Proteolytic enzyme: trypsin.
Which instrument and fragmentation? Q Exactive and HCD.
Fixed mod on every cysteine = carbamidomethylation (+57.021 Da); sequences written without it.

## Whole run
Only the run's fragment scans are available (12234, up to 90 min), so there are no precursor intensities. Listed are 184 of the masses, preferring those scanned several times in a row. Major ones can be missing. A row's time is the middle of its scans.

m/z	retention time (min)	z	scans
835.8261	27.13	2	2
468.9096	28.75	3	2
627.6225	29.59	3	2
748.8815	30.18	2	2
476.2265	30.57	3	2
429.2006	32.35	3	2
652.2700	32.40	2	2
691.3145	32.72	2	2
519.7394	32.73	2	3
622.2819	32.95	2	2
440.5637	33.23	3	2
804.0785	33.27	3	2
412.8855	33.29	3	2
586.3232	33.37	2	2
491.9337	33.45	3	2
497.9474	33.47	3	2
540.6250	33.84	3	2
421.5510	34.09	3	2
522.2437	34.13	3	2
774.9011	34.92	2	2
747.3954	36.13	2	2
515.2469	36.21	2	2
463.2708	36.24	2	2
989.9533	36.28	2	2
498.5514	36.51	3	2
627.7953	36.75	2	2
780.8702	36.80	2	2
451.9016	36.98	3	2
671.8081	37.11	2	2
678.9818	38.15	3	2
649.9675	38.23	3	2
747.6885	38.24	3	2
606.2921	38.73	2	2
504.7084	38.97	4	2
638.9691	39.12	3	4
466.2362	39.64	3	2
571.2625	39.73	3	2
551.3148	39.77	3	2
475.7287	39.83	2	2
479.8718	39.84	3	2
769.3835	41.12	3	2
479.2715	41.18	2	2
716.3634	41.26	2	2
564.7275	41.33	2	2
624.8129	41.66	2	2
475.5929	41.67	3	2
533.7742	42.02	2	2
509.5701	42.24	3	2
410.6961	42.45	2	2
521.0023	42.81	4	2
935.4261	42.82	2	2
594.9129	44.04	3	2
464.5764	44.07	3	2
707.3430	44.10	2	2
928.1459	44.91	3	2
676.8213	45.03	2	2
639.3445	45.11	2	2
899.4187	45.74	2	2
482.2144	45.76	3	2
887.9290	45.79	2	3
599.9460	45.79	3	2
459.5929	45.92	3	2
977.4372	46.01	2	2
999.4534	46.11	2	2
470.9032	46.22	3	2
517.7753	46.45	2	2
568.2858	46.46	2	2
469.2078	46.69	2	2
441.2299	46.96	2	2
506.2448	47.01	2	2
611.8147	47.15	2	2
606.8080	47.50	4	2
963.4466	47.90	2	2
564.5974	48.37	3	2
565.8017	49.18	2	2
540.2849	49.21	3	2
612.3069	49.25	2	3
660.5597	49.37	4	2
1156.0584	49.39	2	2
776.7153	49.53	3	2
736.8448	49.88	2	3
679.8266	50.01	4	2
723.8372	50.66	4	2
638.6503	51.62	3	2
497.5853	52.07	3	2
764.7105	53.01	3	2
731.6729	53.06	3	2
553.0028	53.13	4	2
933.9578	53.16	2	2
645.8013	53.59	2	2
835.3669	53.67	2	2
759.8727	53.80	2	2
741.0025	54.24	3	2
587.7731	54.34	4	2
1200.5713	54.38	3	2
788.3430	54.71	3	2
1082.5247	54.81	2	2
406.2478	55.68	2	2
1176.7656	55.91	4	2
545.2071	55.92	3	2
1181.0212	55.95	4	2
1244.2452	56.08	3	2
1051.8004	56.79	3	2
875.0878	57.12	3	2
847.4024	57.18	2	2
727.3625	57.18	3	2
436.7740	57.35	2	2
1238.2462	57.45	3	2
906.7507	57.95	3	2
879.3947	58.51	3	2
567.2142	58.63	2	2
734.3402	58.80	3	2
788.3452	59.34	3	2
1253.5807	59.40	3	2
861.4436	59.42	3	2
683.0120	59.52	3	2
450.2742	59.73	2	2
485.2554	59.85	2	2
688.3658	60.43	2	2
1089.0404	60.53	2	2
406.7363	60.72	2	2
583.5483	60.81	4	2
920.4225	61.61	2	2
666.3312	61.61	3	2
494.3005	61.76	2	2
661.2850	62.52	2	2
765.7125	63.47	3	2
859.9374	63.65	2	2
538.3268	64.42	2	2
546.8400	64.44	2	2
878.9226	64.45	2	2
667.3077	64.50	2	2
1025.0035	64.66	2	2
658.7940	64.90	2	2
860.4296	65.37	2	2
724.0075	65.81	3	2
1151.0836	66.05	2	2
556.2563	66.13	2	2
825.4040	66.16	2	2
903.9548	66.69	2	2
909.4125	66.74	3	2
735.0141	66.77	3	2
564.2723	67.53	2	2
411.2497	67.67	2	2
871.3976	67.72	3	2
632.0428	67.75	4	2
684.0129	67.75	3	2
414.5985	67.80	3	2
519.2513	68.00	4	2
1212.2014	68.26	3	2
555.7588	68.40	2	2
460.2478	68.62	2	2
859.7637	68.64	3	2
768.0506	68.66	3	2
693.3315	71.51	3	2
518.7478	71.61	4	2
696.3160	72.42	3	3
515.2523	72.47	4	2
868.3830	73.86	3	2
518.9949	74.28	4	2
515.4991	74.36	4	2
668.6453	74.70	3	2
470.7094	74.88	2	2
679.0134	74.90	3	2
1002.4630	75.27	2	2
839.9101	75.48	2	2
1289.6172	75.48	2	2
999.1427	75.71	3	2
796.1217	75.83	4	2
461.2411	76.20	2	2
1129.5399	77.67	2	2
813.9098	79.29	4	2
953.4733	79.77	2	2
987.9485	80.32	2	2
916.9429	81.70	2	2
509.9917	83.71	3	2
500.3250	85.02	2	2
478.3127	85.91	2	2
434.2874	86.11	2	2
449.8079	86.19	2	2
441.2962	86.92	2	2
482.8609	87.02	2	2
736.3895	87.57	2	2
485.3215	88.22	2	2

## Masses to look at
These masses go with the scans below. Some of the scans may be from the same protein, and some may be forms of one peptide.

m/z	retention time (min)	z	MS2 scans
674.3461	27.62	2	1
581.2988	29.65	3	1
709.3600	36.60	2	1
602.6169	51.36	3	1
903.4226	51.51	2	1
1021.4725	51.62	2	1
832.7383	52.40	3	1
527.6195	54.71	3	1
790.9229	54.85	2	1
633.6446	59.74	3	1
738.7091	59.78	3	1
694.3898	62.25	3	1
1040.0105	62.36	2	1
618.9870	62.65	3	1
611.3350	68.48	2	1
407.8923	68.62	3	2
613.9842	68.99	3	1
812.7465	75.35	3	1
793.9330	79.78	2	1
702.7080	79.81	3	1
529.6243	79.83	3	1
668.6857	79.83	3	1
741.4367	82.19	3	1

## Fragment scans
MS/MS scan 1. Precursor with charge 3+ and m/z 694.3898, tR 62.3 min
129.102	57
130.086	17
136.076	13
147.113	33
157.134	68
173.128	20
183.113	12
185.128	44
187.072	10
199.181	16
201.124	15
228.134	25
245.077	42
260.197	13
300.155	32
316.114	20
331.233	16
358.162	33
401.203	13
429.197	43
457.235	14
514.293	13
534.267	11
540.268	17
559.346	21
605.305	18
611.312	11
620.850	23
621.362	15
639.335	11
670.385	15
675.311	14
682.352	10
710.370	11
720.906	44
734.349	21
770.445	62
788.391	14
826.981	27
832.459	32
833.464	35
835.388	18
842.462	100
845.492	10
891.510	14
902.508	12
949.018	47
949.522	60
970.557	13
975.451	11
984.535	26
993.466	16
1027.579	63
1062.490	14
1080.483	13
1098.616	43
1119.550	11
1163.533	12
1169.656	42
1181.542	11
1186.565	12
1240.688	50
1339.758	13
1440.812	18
Sequence: LADEIVTVAAAGKPADLDALK [0.99]
Fragment annotation:
y1	147.113
y2	260.197
y3	331.233
y5	559.346
y8	842.462
y9	970.557
y10	1027.579
y10++	514.293
y11	1098.616
y12	1169.656
y13	1240.688
y13++	620.850
y14	1339.758
y14++	670.385
y15	1440.812
y15++	720.906
y16++	770.445
y17++	826.981
y18++	891.510
y19++	949.018
y20++	984.535
b2	185.128
b3	300.155
b4	429.197
y1-H2O	129.102
y1-NH3	130.086
a2	157.134
a4	401.203
int(VT-CO)	173.128
int(VT-H2O)	183.113
int(AD)	187.072
int(VT)	201.124
int(DE)	245.077
int(ADE)	316.114
int(DEI)	358.162
y19++ isotope	949.522

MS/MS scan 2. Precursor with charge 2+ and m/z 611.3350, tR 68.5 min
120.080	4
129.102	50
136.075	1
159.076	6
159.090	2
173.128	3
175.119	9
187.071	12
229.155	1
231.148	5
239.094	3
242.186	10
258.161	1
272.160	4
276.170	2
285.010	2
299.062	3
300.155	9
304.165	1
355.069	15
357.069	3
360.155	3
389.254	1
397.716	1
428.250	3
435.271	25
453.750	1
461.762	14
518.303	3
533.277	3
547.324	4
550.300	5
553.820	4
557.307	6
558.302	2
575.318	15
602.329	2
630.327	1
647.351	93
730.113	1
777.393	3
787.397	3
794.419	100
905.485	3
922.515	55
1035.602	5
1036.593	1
Sequence: DAIKFPDFIR [0.99]
Fragment annotation:
y1	175.119
y3	435.271
y4	550.300
y5	647.351
y6	794.419
y6++	397.716
y7	922.515
y7++	461.762
y8	1035.602
y8++	518.303
y9++	553.820
b2	187.071
b3	300.155
b4	428.250
b5	575.318
b7	787.397
y4-NH3	533.277
y5-NH3	630.327
y6-NH3	777.393
y7-NH3	905.485
b5-H2O	557.307
a2	159.076
a3	272.160
a5	547.324
p-H2O++	602.329
int(IK)	242.186
int(KF)	276.170
int(FPD)	360.155
int(IKF)	389.254
imm(F)	120.080

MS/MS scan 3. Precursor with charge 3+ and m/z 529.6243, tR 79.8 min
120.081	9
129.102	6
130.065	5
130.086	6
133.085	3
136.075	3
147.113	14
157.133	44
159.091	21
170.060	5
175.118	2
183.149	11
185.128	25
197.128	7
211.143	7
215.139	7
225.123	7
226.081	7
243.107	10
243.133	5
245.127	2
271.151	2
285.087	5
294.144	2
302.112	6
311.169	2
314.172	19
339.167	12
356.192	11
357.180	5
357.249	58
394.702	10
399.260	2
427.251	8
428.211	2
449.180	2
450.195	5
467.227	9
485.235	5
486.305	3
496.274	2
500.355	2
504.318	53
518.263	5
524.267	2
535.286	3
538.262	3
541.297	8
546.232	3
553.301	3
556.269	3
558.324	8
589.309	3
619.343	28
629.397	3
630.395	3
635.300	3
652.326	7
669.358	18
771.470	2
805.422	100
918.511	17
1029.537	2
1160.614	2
Sequence: AIELNQIWDFPIK [0.99]
Fragment annotation:
y1	147.113
y3	357.249
y4	504.318
y5	619.343
y6	805.422
y7	918.511
y9	1160.614
b2	185.128
b3	314.172
b4	427.251
b5	541.297
b6	669.358
y1-H2O	129.102
y1-NH3	130.086
y4-H2O	486.305
y6-NH3++	394.702
y8-NH3	1029.537
b5-NH3	524.267
b6-NH3	652.326
a2	157.133
a4	399.260
int(PI-CO)	183.149
int(PI)	211.143
int(IE-CO)	215.139
int(IE-H2O)	225.123
int(NQ)	243.107
int(IE)	243.133
int(FP)	245.127
int(WD)	302.112
int(LNQ)	356.192
int(WDF)	449.180
int(ELNQ)	485.235
int(WDFP)	546.232
imm(F)	120.081
imm(W)	159.091

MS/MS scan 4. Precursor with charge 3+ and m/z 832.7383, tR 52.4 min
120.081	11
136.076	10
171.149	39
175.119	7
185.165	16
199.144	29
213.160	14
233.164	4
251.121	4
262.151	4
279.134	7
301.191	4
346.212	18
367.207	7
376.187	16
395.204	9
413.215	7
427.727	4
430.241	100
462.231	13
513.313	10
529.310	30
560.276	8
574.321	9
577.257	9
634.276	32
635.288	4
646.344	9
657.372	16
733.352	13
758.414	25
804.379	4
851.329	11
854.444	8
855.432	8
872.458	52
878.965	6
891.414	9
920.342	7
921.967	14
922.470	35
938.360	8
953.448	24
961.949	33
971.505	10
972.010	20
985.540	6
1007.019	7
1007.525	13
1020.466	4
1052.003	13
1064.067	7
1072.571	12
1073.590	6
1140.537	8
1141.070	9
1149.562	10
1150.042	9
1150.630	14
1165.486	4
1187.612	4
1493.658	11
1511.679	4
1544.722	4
Sequence: VVFLDPGHSGANDDSINTQVPTGR [0.99]
Fragment annotation:
y1	175.119
y4	430.241
y5	529.310
y6	657.372
y7	758.414
y8	872.458
y9	985.540
y10	1072.571
y11	1187.612
y15	1544.722
y19++	961.949
b2	199.144
b3	346.212
b5	574.321
b15	1511.679
y4-NH3	413.215
y8-H2O	854.444
y8-NH3	855.432
y8-H2O++	427.727
y19-NH3++	953.448
y22-H2O++	1140.537
b15-H2O	1493.658
b16-NH3++	804.379
a2	171.149
int(FLD)	376.187
imm(F)	120.081

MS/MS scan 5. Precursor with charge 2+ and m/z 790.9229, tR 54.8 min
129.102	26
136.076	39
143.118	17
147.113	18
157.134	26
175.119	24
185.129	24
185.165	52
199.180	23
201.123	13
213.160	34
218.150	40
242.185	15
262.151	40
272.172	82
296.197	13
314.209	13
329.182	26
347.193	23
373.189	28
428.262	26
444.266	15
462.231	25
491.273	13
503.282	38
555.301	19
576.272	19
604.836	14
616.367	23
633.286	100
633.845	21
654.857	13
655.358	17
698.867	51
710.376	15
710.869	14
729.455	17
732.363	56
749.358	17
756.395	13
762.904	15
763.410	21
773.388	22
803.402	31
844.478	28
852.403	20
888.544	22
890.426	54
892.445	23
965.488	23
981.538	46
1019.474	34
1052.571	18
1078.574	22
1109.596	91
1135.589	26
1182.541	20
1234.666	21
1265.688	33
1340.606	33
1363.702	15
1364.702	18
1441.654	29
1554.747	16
Sequence: ALMGVGAHDIIGVEAK [0.99]
Fragment annotation:
y1	147.113
y2	218.150
y3	347.193
y5	503.282
y6	616.367
y7	729.455
y8	844.478
y9	981.538
y9++	491.273
y10	1052.571
y11	1109.596
y11++	555.301
y12++	604.836
y13	1265.688
y14++	698.867
b2	185.129
b4	373.189
b9	852.403
b10	965.488
b11	1078.574
b12	1135.589
b13	1234.666
b14	1363.702
y1-H2O	129.102
y2-NH3	201.123
y3-H2O	329.182
a2	157.134
b14 isotope	1364.702

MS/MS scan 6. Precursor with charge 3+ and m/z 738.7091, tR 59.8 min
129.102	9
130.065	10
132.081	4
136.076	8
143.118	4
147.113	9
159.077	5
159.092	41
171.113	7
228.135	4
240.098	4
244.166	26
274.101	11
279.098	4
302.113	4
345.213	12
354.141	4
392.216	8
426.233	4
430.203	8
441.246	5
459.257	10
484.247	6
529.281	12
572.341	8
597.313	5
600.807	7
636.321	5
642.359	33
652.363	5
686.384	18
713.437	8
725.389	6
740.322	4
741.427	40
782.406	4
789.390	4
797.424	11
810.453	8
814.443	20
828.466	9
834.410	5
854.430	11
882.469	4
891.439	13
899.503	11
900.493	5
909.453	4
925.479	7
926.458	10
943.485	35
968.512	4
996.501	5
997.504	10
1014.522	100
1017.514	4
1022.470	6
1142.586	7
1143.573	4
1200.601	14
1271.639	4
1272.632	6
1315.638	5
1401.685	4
Sequence: ARSDVLVSADWAEQNLNTPK [0.99]
Fragment annotation:
y1	147.113
y2	244.166
y3	345.213
y4	459.257
y5	572.341
y6	686.384
y7	814.443
y8	943.485
y11	1315.638
b4	430.203
b6	642.359
b7	741.427
b8	828.466
b9	899.503
b10	1014.522
b11	1200.601
b11++	600.807
b12	1271.639
b12++	636.321
y1-H2O	129.102
y4-H2O	441.246
y8-H2O	925.479
y8-NH3	926.458
b8-H2O	810.453
b9-NH3	882.469
b10-NH3	997.504
int(SA)	159.077
int(NL)	228.135
int(DW)	302.113
int(LNTP)	426.233
imm(W)	159.092
b12 isotope	1272.632

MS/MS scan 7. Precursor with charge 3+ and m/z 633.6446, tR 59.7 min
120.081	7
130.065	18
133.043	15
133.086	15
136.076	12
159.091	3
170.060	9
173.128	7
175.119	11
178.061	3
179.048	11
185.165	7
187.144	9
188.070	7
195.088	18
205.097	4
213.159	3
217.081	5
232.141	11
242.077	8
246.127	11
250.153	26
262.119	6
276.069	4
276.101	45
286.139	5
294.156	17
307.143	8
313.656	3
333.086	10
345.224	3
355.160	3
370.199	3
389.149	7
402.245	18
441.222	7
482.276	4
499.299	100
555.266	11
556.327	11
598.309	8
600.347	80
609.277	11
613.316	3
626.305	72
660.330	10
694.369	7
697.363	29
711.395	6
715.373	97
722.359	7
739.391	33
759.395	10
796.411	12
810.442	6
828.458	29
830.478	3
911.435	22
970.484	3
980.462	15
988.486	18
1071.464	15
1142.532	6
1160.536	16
Sequence: GHVFNALGDCLDTPGLGR [0.99]
Fragment annotation:
y1	175.119
y2	232.141
y3	345.224
y4	402.245
y5	499.299
y5++	250.153
y6	600.347
y7	715.373
y8	828.458
y9	988.486
y11	1160.536
b2	195.088
b3	294.156
b4	441.222
b5	555.266
b6	626.305
b6++	313.656
b7	739.391
b7++	370.199
b8	796.411
b9	911.435
b10	1071.464
y5-NH3	482.276
y7-H2O	697.363
y8-H2O	810.442
y9-H2O	970.484
y11-H2O	1142.532
b6-NH3	609.277
b7-NH3	722.359
a6	598.309
a7	711.395
int(DT)	217.081
int(FN)	262.119
int(LGD)	286.139
int(GDC)	333.086
int(DCL)	389.149
imm(F)	120.081
imm(C(cam))	133.043

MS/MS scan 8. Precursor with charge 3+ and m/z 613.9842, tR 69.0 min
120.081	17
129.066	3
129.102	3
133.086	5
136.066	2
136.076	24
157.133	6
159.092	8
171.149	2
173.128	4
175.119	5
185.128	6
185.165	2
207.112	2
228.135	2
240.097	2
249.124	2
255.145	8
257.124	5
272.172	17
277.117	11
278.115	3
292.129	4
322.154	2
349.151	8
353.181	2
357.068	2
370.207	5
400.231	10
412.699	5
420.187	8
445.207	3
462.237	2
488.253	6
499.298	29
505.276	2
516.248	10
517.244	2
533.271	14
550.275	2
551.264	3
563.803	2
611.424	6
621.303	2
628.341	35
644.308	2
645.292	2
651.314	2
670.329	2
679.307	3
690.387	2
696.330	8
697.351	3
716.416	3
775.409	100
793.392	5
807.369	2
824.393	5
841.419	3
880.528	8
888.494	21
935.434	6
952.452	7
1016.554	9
Sequence: LAYNAYQQIFEVQPR [0.99]
Fragment annotation:
y1	175.119
y2	272.172
y3	400.231
y4	499.298
y5	628.341
y6	775.409
y7	888.494
y8	1016.554
b2	185.128
b4	462.237
b5	533.271
b6	696.330
b7	824.393
b8	952.452
y2-NH3	255.145
y9-H2O++	563.803
b4-NH3	445.207
b5-NH3	516.248
b6-NH3	679.307
b7-NH3	807.369
b8-NH3	935.434
a2	157.133
a5	505.276
int(VQ)	228.135
int(FE-CO)	249.124
int(QQ)	257.124
int(FE)	277.117
int(YN)	278.115
int(YQ)	292.129
int(AYN)	349.151
int(QQI)	370.207
int(YQQ)	420.187
imm(F)	120.081
imm(Y)	136.076

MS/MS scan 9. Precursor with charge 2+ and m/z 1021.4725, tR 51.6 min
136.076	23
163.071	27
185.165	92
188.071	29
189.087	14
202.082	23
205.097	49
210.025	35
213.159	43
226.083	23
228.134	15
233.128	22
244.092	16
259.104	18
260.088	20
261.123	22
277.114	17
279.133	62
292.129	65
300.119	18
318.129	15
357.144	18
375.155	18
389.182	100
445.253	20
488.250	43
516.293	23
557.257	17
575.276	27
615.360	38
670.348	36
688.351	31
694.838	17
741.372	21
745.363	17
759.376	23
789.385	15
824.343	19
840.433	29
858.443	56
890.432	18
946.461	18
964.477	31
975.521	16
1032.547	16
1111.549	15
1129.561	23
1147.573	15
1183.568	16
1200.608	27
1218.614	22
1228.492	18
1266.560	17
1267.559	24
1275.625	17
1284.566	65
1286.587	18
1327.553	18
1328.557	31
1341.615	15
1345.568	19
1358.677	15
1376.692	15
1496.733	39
Sequence: ENPPHIAVSTTAGTGSETSW [0.99]
Fragment annotation:
y1	205.097
y2	292.129
y8	824.343
b2	244.092
b6	688.351
b7	759.376
b8	858.443
b11	1147.573
b12	1218.614
b13	1275.625
b14	1376.692
b2-H2O	226.083
b7-H2O	741.372
b8-H2O	840.433
b11-H2O	1129.561
b12-H2O	1200.608
b14-H2O	1358.677
int(SET-H2O)	300.119
int(SET)	318.129
int(PPHI)	445.253
int(PPHIA)	516.293
int(PPHIAV)	615.360

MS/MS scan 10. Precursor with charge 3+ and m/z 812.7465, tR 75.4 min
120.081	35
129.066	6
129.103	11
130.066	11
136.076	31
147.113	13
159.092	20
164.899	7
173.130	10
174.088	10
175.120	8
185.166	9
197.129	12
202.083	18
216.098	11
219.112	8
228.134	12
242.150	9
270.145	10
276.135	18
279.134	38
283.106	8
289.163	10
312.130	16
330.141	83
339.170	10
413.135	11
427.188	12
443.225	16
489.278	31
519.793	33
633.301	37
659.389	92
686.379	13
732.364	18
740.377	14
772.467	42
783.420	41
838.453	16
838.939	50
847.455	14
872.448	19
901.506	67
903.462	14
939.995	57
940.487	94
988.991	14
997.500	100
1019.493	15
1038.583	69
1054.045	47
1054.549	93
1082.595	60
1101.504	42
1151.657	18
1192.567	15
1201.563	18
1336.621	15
Sequence: NSQLDGQQGEDLLHEIGITVNR [0.90]
Fragment annotation:
y1	175.120
y2	289.163
y4	489.278
y6	659.389
y7	772.467
y8	901.506
y9	1038.583
y9++	519.793
y10	1151.657
y14++	783.420
y15++	847.455
y17++	939.995
y18++	997.500
y19++	1054.045
b2	202.083
b3	330.141
b4	443.225
y15-H2O++	838.453
y15-NH3++	838.939
y18-NH3++	988.991
b3-H2O	312.130
a2	174.088
int(SQ)	216.098
int(QL)	242.150
y19++ isotope	1054.549

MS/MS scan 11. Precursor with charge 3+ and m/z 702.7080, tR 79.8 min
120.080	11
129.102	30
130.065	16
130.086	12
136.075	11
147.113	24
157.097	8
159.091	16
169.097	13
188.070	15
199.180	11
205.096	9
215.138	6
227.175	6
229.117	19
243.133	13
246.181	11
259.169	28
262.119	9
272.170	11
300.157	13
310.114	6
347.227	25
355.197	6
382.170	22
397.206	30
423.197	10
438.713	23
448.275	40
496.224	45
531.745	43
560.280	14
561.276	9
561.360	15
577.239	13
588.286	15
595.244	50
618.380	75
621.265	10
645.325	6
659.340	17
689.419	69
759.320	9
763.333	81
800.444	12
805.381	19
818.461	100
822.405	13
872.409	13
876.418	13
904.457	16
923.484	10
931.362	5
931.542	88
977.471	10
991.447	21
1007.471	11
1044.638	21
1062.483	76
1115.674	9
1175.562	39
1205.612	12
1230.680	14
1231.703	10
Sequence: GHDLGDPAIDALLEAGITTVK [0.99]
Fragment annotation:
y1	147.113
y2	246.181
y3	347.227
y4	448.275
y5	561.360
y6	618.380
y7	689.419
y8	818.461
y9	931.542
y10	1044.638
y11	1115.674
y12	1230.680
b3	310.114
b4	423.197
b6	595.244
b8	763.333
b8++	382.170
b9	876.418
b9++	438.713
b10	991.447
b10++	496.224
b11	1062.483
b11++	531.745
b12	1175.562
b12++	588.286
y1-H2O	129.102
y1-NH3	130.086
y8-H2O	800.444
b6-H2O	577.239
int(PA)	169.097
int(LL-CO)	199.180
int(IT)	215.138
int(LL)	227.175
int(DL)	229.117
int(LE)	243.133
int(AID)	300.157
int(DPAI)	397.206

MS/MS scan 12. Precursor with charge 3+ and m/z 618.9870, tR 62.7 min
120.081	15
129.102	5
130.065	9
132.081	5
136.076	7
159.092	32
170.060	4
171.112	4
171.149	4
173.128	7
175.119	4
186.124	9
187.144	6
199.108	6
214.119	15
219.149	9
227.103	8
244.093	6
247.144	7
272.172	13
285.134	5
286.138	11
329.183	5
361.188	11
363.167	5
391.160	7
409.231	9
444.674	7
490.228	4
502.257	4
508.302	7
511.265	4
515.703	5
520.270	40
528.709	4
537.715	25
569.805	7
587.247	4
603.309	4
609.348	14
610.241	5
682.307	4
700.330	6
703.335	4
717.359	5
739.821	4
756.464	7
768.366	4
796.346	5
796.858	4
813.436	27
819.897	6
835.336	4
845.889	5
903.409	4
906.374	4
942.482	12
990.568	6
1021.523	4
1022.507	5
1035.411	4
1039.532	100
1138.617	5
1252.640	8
Sequence: IGDAFVNVPEGFTVHPR [0.99]
Fragment annotation:
y1	175.119
y2	272.172
y3	409.231
y4	508.302
y5	609.348
y7	813.436
y8	942.482
y9	1039.532
y9++	520.270
y10	1138.617
y10++	569.805
y11	1252.640
b2	171.112
b3	286.138
b6	603.309
b7	717.359
y9-H2O	1021.523
y9-NH3	1022.507
y9-H2O++	511.265
b7-NH3	700.330
int(VN-CO)	186.124
int(PE-CO)	199.108
int(VN)	214.119
int(FV-CO)	219.149
int(PE)	227.103
int(GDA)	244.093
int(FV)	247.144
int(FVN)	361.188
int(GDAF)	391.160
imm(F)	120.081

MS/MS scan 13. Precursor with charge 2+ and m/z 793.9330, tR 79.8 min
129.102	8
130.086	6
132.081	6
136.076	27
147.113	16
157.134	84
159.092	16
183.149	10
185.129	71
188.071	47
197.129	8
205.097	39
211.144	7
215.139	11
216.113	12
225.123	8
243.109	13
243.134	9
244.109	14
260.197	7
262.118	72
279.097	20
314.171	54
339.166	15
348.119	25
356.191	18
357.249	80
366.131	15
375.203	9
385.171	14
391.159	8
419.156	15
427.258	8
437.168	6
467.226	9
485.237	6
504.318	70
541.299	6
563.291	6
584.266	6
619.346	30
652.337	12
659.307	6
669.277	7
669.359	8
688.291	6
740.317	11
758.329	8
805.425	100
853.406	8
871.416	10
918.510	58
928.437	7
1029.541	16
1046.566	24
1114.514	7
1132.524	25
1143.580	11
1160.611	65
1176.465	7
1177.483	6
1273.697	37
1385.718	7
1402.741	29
Same neutral mass as scan 3, at another charge and at about the same time. Recurring here: that scan's b6, y1, y3, y4, y5, y6, y7 and y9.
Sequence: AIELNQIWDFPIK [0.99]
Fragment annotation:
y1	147.113
y2	260.197
y3	357.249
y4	504.318
y5	619.346
y6	805.425
y7	918.510
y8	1046.566
y9	1160.611
y10	1273.697
y11	1402.741
b2	185.129
b3	314.171
b4	427.258
b5	541.299
b6	669.359
y1-H2O	129.102
y1-NH3	130.086
y8-NH3	1029.541
y9-NH3	1143.580
y11-NH3	1385.718
b6-NH3	652.337
a2	157.134
int(PI-CO)	183.149
int(PI)	211.144
int(IE-CO)	215.139
int(IE-H2O)	225.123
int(NQ)	243.109
int(IE)	243.134
int(LNQ)	356.191
int(ELNQ)	485.237
imm(W)	159.092

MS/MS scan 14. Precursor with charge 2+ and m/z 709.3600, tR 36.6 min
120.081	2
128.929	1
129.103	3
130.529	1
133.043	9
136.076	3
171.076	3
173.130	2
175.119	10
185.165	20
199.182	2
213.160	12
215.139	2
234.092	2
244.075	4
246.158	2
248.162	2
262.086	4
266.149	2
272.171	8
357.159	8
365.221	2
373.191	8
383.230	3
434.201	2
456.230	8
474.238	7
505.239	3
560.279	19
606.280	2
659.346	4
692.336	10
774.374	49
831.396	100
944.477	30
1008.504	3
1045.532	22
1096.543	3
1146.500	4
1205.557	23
Sequence: IVCTLGPATASGDR [0.99]
Fragment annotation:
y1	175.119
y4	434.201
y5	505.239
y6	606.280
y8	774.374
y9	831.396
y10	944.477
y11	1045.532
y12	1205.557
b2	213.160
b3	373.191
b4	474.238
b4-H2O	456.230
a2	185.165
int(TL)	215.139
int(CT-CO)	234.092
int(CT-H2O)	244.075
int(CT)	262.086
imm(C(cam))	133.043

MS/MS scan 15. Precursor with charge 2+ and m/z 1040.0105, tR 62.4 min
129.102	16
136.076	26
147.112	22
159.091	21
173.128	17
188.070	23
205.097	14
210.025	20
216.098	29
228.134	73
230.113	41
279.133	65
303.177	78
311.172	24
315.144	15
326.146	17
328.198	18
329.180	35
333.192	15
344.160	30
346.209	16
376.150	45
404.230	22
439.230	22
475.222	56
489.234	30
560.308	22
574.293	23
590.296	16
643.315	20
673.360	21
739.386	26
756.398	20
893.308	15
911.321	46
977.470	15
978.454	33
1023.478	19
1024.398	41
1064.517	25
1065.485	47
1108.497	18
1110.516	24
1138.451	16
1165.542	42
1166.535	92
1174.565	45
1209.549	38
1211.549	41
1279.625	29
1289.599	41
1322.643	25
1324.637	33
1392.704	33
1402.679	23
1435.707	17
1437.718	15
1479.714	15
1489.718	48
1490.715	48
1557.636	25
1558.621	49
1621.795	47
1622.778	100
Sequence: LPYDVSLDGDDTIVVGDQR as its M+2 isotope [0.99]
Fragment annotation:
y2	303.177
y4	475.222
y5	574.293
y6	673.360
y11	1174.565
y12	1289.599
y13	1402.679
y14	1489.718
b4	489.234
a3	346.209
imm(Y)	136.076
y14 isotope	1490.715

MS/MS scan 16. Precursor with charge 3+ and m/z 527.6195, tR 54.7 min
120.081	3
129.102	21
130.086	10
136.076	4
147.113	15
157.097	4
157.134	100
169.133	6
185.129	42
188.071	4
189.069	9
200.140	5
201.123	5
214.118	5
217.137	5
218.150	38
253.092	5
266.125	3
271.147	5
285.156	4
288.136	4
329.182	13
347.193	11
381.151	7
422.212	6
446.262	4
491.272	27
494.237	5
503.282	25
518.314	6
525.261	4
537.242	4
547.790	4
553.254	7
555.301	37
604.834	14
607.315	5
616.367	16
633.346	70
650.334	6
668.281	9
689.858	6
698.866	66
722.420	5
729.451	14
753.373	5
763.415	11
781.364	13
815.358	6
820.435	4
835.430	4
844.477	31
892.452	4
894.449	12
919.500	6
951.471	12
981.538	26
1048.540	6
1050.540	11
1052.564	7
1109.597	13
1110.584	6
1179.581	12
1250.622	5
The same neutral mass as scan 5, at another charge and at about the same time. The peaks in common include that scan's y7, y8, y9, y9++, y11, y11++, y12++ and y14++.
Sequence: ALMGVGAHDIIGVEAK [0.99]
Fragment annotation:
y1	147.113
y2	218.150
y3	347.193
y4	446.262
y5	503.282
y6	616.367
y7	729.451
y8	844.477
y9	981.538
y9++	491.272
y11	1109.597
y11++	555.301
y12++	604.834
y13++	633.346
y14++	698.866
b2	185.129
y1-H2O	129.102
y1-NH3	130.086
y2-H2O	200.140
y2-NH3	201.123
y3-H2O	329.182
y14-H2O++	689.858
a2	157.134
int(GV)	157.097
int(MG)	189.069
int(GVG)	214.118
int(HD)	253.092
int(GAH)	266.125
int(GVGA)	285.156
int(MGV)	288.136
int(GAHD)	381.151

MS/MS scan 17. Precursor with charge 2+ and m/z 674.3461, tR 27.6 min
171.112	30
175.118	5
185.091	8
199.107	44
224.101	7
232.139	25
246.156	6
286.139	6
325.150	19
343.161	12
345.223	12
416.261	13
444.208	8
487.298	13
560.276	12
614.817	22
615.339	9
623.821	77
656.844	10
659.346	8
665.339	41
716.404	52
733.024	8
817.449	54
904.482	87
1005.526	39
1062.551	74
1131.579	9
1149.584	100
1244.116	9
Sequence: TPSGTSTTQAALGR [0.99]
Fragment annotation:
y1	175.118
y2	232.139
y3	345.223
y4	416.261
y5	487.298
y7	716.404
y8	817.449
y9	904.482
y10	1005.526
y11	1062.551
y12	1149.584
y13++	623.821
b2	199.107
b3	286.139
b4	343.161
b5	444.208
y12-H2O	1131.579
y13-H2O++	614.817
b4-H2O	325.150
a2	171.112
p-H2O++	665.339
int(PS)	185.091

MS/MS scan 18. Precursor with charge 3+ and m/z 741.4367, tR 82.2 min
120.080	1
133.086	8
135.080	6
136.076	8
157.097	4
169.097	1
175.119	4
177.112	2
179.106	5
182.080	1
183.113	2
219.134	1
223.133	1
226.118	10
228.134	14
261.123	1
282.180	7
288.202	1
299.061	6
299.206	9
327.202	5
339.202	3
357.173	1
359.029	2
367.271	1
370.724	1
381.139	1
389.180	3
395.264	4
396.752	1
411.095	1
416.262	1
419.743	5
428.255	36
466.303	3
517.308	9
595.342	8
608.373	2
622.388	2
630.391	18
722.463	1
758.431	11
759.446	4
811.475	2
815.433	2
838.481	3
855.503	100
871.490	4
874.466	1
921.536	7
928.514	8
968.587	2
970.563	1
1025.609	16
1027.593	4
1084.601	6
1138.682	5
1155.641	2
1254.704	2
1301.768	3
Sequence: VGAVPAIIAEYLGIPQLTQLR [0.99]
Fragment annotation:
y1	175.119
y2	288.202
y3	416.262
y4	517.308
y5	630.391
y7	855.503
y7++	428.255
y8	968.587
y9	1025.609
y10	1138.682
b2	157.097
b3	228.134
b4	327.202
b7	608.373
b10	921.536
b11	1084.601
b13	1254.704
y6-H2O++	370.724
y7-NH3	838.481
y7-NH3++	419.743
a4	299.206
int(PA)	169.097
int(PQ)	226.118
int(PAI)	282.180
int(IPQ)	339.202
int(PAII)	395.264
int(PAIIA)	466.303
int(PAIIAE)	595.342
imm(Y)	136.076

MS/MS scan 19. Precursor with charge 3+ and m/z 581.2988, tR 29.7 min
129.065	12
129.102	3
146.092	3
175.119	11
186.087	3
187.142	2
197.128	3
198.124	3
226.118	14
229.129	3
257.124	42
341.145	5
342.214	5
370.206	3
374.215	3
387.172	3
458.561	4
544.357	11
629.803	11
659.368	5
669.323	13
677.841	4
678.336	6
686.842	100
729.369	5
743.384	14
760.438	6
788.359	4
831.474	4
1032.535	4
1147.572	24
Sequence: AGQIPQDSNATDQIKR [0.99]
Fragment annotation:
y1	175.119
y4	544.357
y6	760.438
y7	831.474
y9	1032.535
y10	1147.572
y12++	686.842
y13++	743.384
b2	129.065
b3	257.124
b4	370.206
y11-NH3++	629.803
y12-H2O++	677.841
y12-NH3++	678.336
a3	229.129
a4	342.214
int(GQ)	186.087
int(PQ-CO)	198.124
int(PQ)	226.118
int(PQD)	341.145

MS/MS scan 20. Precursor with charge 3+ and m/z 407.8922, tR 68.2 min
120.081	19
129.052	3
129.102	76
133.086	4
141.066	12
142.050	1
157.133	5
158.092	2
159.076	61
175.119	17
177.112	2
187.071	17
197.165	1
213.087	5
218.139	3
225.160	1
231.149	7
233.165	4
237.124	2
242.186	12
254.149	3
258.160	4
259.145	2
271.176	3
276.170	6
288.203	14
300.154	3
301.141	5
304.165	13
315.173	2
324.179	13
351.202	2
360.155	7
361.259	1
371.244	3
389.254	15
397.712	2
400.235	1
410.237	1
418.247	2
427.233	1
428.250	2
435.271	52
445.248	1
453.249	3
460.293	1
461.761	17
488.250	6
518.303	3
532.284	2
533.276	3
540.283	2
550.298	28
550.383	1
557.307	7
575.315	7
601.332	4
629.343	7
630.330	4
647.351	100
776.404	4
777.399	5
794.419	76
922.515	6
Same neutral mass as scan 2, in a different charge state and at about the same time. Shared peaks include that scan's y3, y4, y5, y6, y6++, y7, y7++ and y8++.
Sequence: DAIKFPDFIR [0.99]
Fragment annotation:
y1	175.119
y2	288.203
y3	435.271
y3++	218.139
y4	550.298
y5	647.351
y5++	324.179
y6	794.419
y6++	397.712
y7	922.515
y7++	461.761
y8++	518.303
b2	187.071
b3	300.154
b4	428.250
b5	575.315
y1-NH3	158.092
y2-NH3	271.176
y3-NH3	418.247
y4-H2O	532.284
y4-NH3	533.276
y5-H2O	629.343
y5-NH3	630.330
y5-H2O++	315.173
y6-H2O	776.404
y6-NH3	777.399
y7-NH3++	453.249
b4-H2O	410.237
b5-H2O	557.307
a2	159.076
int(PD)	213.087
int(IK)	242.186
int(KF)	276.170
int(FPD)	360.155
int(IKF)	389.254
int(AIKF)	460.293
int(KFPD)	488.250
imm(F)	120.081

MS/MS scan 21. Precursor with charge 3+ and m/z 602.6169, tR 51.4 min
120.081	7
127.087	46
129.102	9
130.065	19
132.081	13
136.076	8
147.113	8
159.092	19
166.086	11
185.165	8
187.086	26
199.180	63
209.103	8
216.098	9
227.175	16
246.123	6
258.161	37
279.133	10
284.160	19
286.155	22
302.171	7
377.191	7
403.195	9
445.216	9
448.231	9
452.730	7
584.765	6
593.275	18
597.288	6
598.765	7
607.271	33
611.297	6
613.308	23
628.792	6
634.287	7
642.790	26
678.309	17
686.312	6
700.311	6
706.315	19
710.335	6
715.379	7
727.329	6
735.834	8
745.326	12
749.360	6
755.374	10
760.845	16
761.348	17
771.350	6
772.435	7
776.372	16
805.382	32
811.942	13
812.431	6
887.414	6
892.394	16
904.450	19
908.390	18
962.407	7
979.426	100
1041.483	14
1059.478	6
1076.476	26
Sequence: VWTNTYHQYPAHAAF [0.99]
Fragment annotation:
y1	166.086
y4	445.216
y6	613.308
y7	776.372
y9	1041.483
y12++	710.335
y13++	760.845
b2	286.155
y8-NH3	887.414
a2	258.161
imm(F)	120.081
imm(Y)	136.076
imm(W)	159.092
y13++ isotope	761.348

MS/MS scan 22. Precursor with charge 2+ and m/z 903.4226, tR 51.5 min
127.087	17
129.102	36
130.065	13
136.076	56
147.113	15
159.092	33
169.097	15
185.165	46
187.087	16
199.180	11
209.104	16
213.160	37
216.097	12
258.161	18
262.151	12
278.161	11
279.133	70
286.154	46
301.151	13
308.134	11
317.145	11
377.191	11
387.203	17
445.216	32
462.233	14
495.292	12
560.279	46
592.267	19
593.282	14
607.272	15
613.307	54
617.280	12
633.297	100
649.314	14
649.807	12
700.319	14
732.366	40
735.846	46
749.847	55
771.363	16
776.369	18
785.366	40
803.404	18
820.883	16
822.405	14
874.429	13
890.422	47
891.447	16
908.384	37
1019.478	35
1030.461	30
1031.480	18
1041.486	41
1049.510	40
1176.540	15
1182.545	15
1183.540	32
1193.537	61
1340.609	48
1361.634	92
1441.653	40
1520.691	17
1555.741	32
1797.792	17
Same neutral mass as scan 21, at another charge and at about the same time. Recurring here: that scan's b2, y4, y6, y7 and y9.
Sequence: VWTNTYHQYPAHAAF [0.99]
Fragment annotation:
y4	445.216
y6	613.307
y7	776.369
y9	1041.486
y13	1520.691
b2	286.154
b3	387.203
b8	1030.461
b9	1193.537
b11	1361.634
b12++	749.847
b13++	785.366
b14++	820.883
a2	258.161
int(TNT)	317.145
int(PAHA)	377.191
imm(Y)	136.076
imm(W)	159.092

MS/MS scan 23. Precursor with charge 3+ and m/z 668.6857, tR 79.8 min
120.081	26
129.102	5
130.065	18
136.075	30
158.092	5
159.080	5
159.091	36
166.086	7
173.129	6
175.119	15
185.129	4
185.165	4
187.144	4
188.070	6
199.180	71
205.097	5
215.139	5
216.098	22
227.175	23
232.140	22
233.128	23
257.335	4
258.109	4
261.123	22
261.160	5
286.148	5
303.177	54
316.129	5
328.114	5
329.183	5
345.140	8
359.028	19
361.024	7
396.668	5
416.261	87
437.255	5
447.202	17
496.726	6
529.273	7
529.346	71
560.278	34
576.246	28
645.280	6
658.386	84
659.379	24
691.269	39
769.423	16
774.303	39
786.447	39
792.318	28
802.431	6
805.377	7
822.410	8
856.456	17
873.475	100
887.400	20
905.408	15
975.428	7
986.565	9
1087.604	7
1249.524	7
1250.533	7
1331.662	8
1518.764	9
Sequence: LIPYWEDTISQELLAGR [0.99]
Fragment annotation:
y1	175.119
y2	232.140
y3	303.177
y4	416.261
y5	529.346
y6	658.386
y7	786.447
y8	873.475
y9	986.565
y10	1087.604
b2	227.175
y1-NH3	158.092
y3-NH3	286.148
y7-NH3	769.423
y8-NH3	856.456
a2	199.180
int(LA)	185.129
int(TI-CO)	187.144
int(TI)	215.139
int(SQ)	216.098
int(PY-CO)	233.128
int(QE)	258.109
int(PY)	261.123
int(WE)	316.129
int(ISQ)	329.183
int(SQE)	345.140
int(PYW)	447.202
int(PYWE)	576.246
int(PYWED)	691.269
int(PYWEDT)	792.318
imm(Y)	136.075
imm(W)	159.091

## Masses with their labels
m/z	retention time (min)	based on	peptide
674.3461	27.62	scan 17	TPSGTSTTQAALGR
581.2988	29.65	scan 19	AGQIPQDSNATDQIKR
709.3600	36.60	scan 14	IVCTLGPATASGDR
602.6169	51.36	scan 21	VWTNTYHQYPAHAAF
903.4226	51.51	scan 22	VWTNTYHQYPAHAAF
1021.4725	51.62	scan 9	ENPPHIAVSTTAGTGSETSW
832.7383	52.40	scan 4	VVFLDPGHSGANDDSINTQVPTGR
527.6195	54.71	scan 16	ALMGVGAHDIIGVEAK
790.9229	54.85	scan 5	ALMGVGAHDIIGVEAK
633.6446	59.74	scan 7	GHVFNALGDCLDTPGLGR
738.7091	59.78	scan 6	ARSDVLVSADWAEQNLNTPK
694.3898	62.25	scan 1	LADEIVTVAAAGKPADLDALK
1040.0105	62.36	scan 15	LPYDVSLDGDDTIVVGDQR as its M+2 isotope
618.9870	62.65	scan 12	IGDAFVNVPEGFTVHPR
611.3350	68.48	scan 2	DAIKFPDFIR
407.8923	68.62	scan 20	DAIKFPDFIR
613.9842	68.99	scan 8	LAYNAYQQIFEVQPR
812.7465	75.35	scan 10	NSQLDGQQGEDLLHEIGITVNR
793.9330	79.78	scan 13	AIELNQIWDFPIK
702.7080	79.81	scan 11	GHDLGDPAIDALLEAGITTVK
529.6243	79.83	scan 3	AIELNQIWDFPIK
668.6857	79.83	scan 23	LIPYWEDTISQELLAGR
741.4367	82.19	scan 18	VGAVPAIIAEYLGIPQLTQLR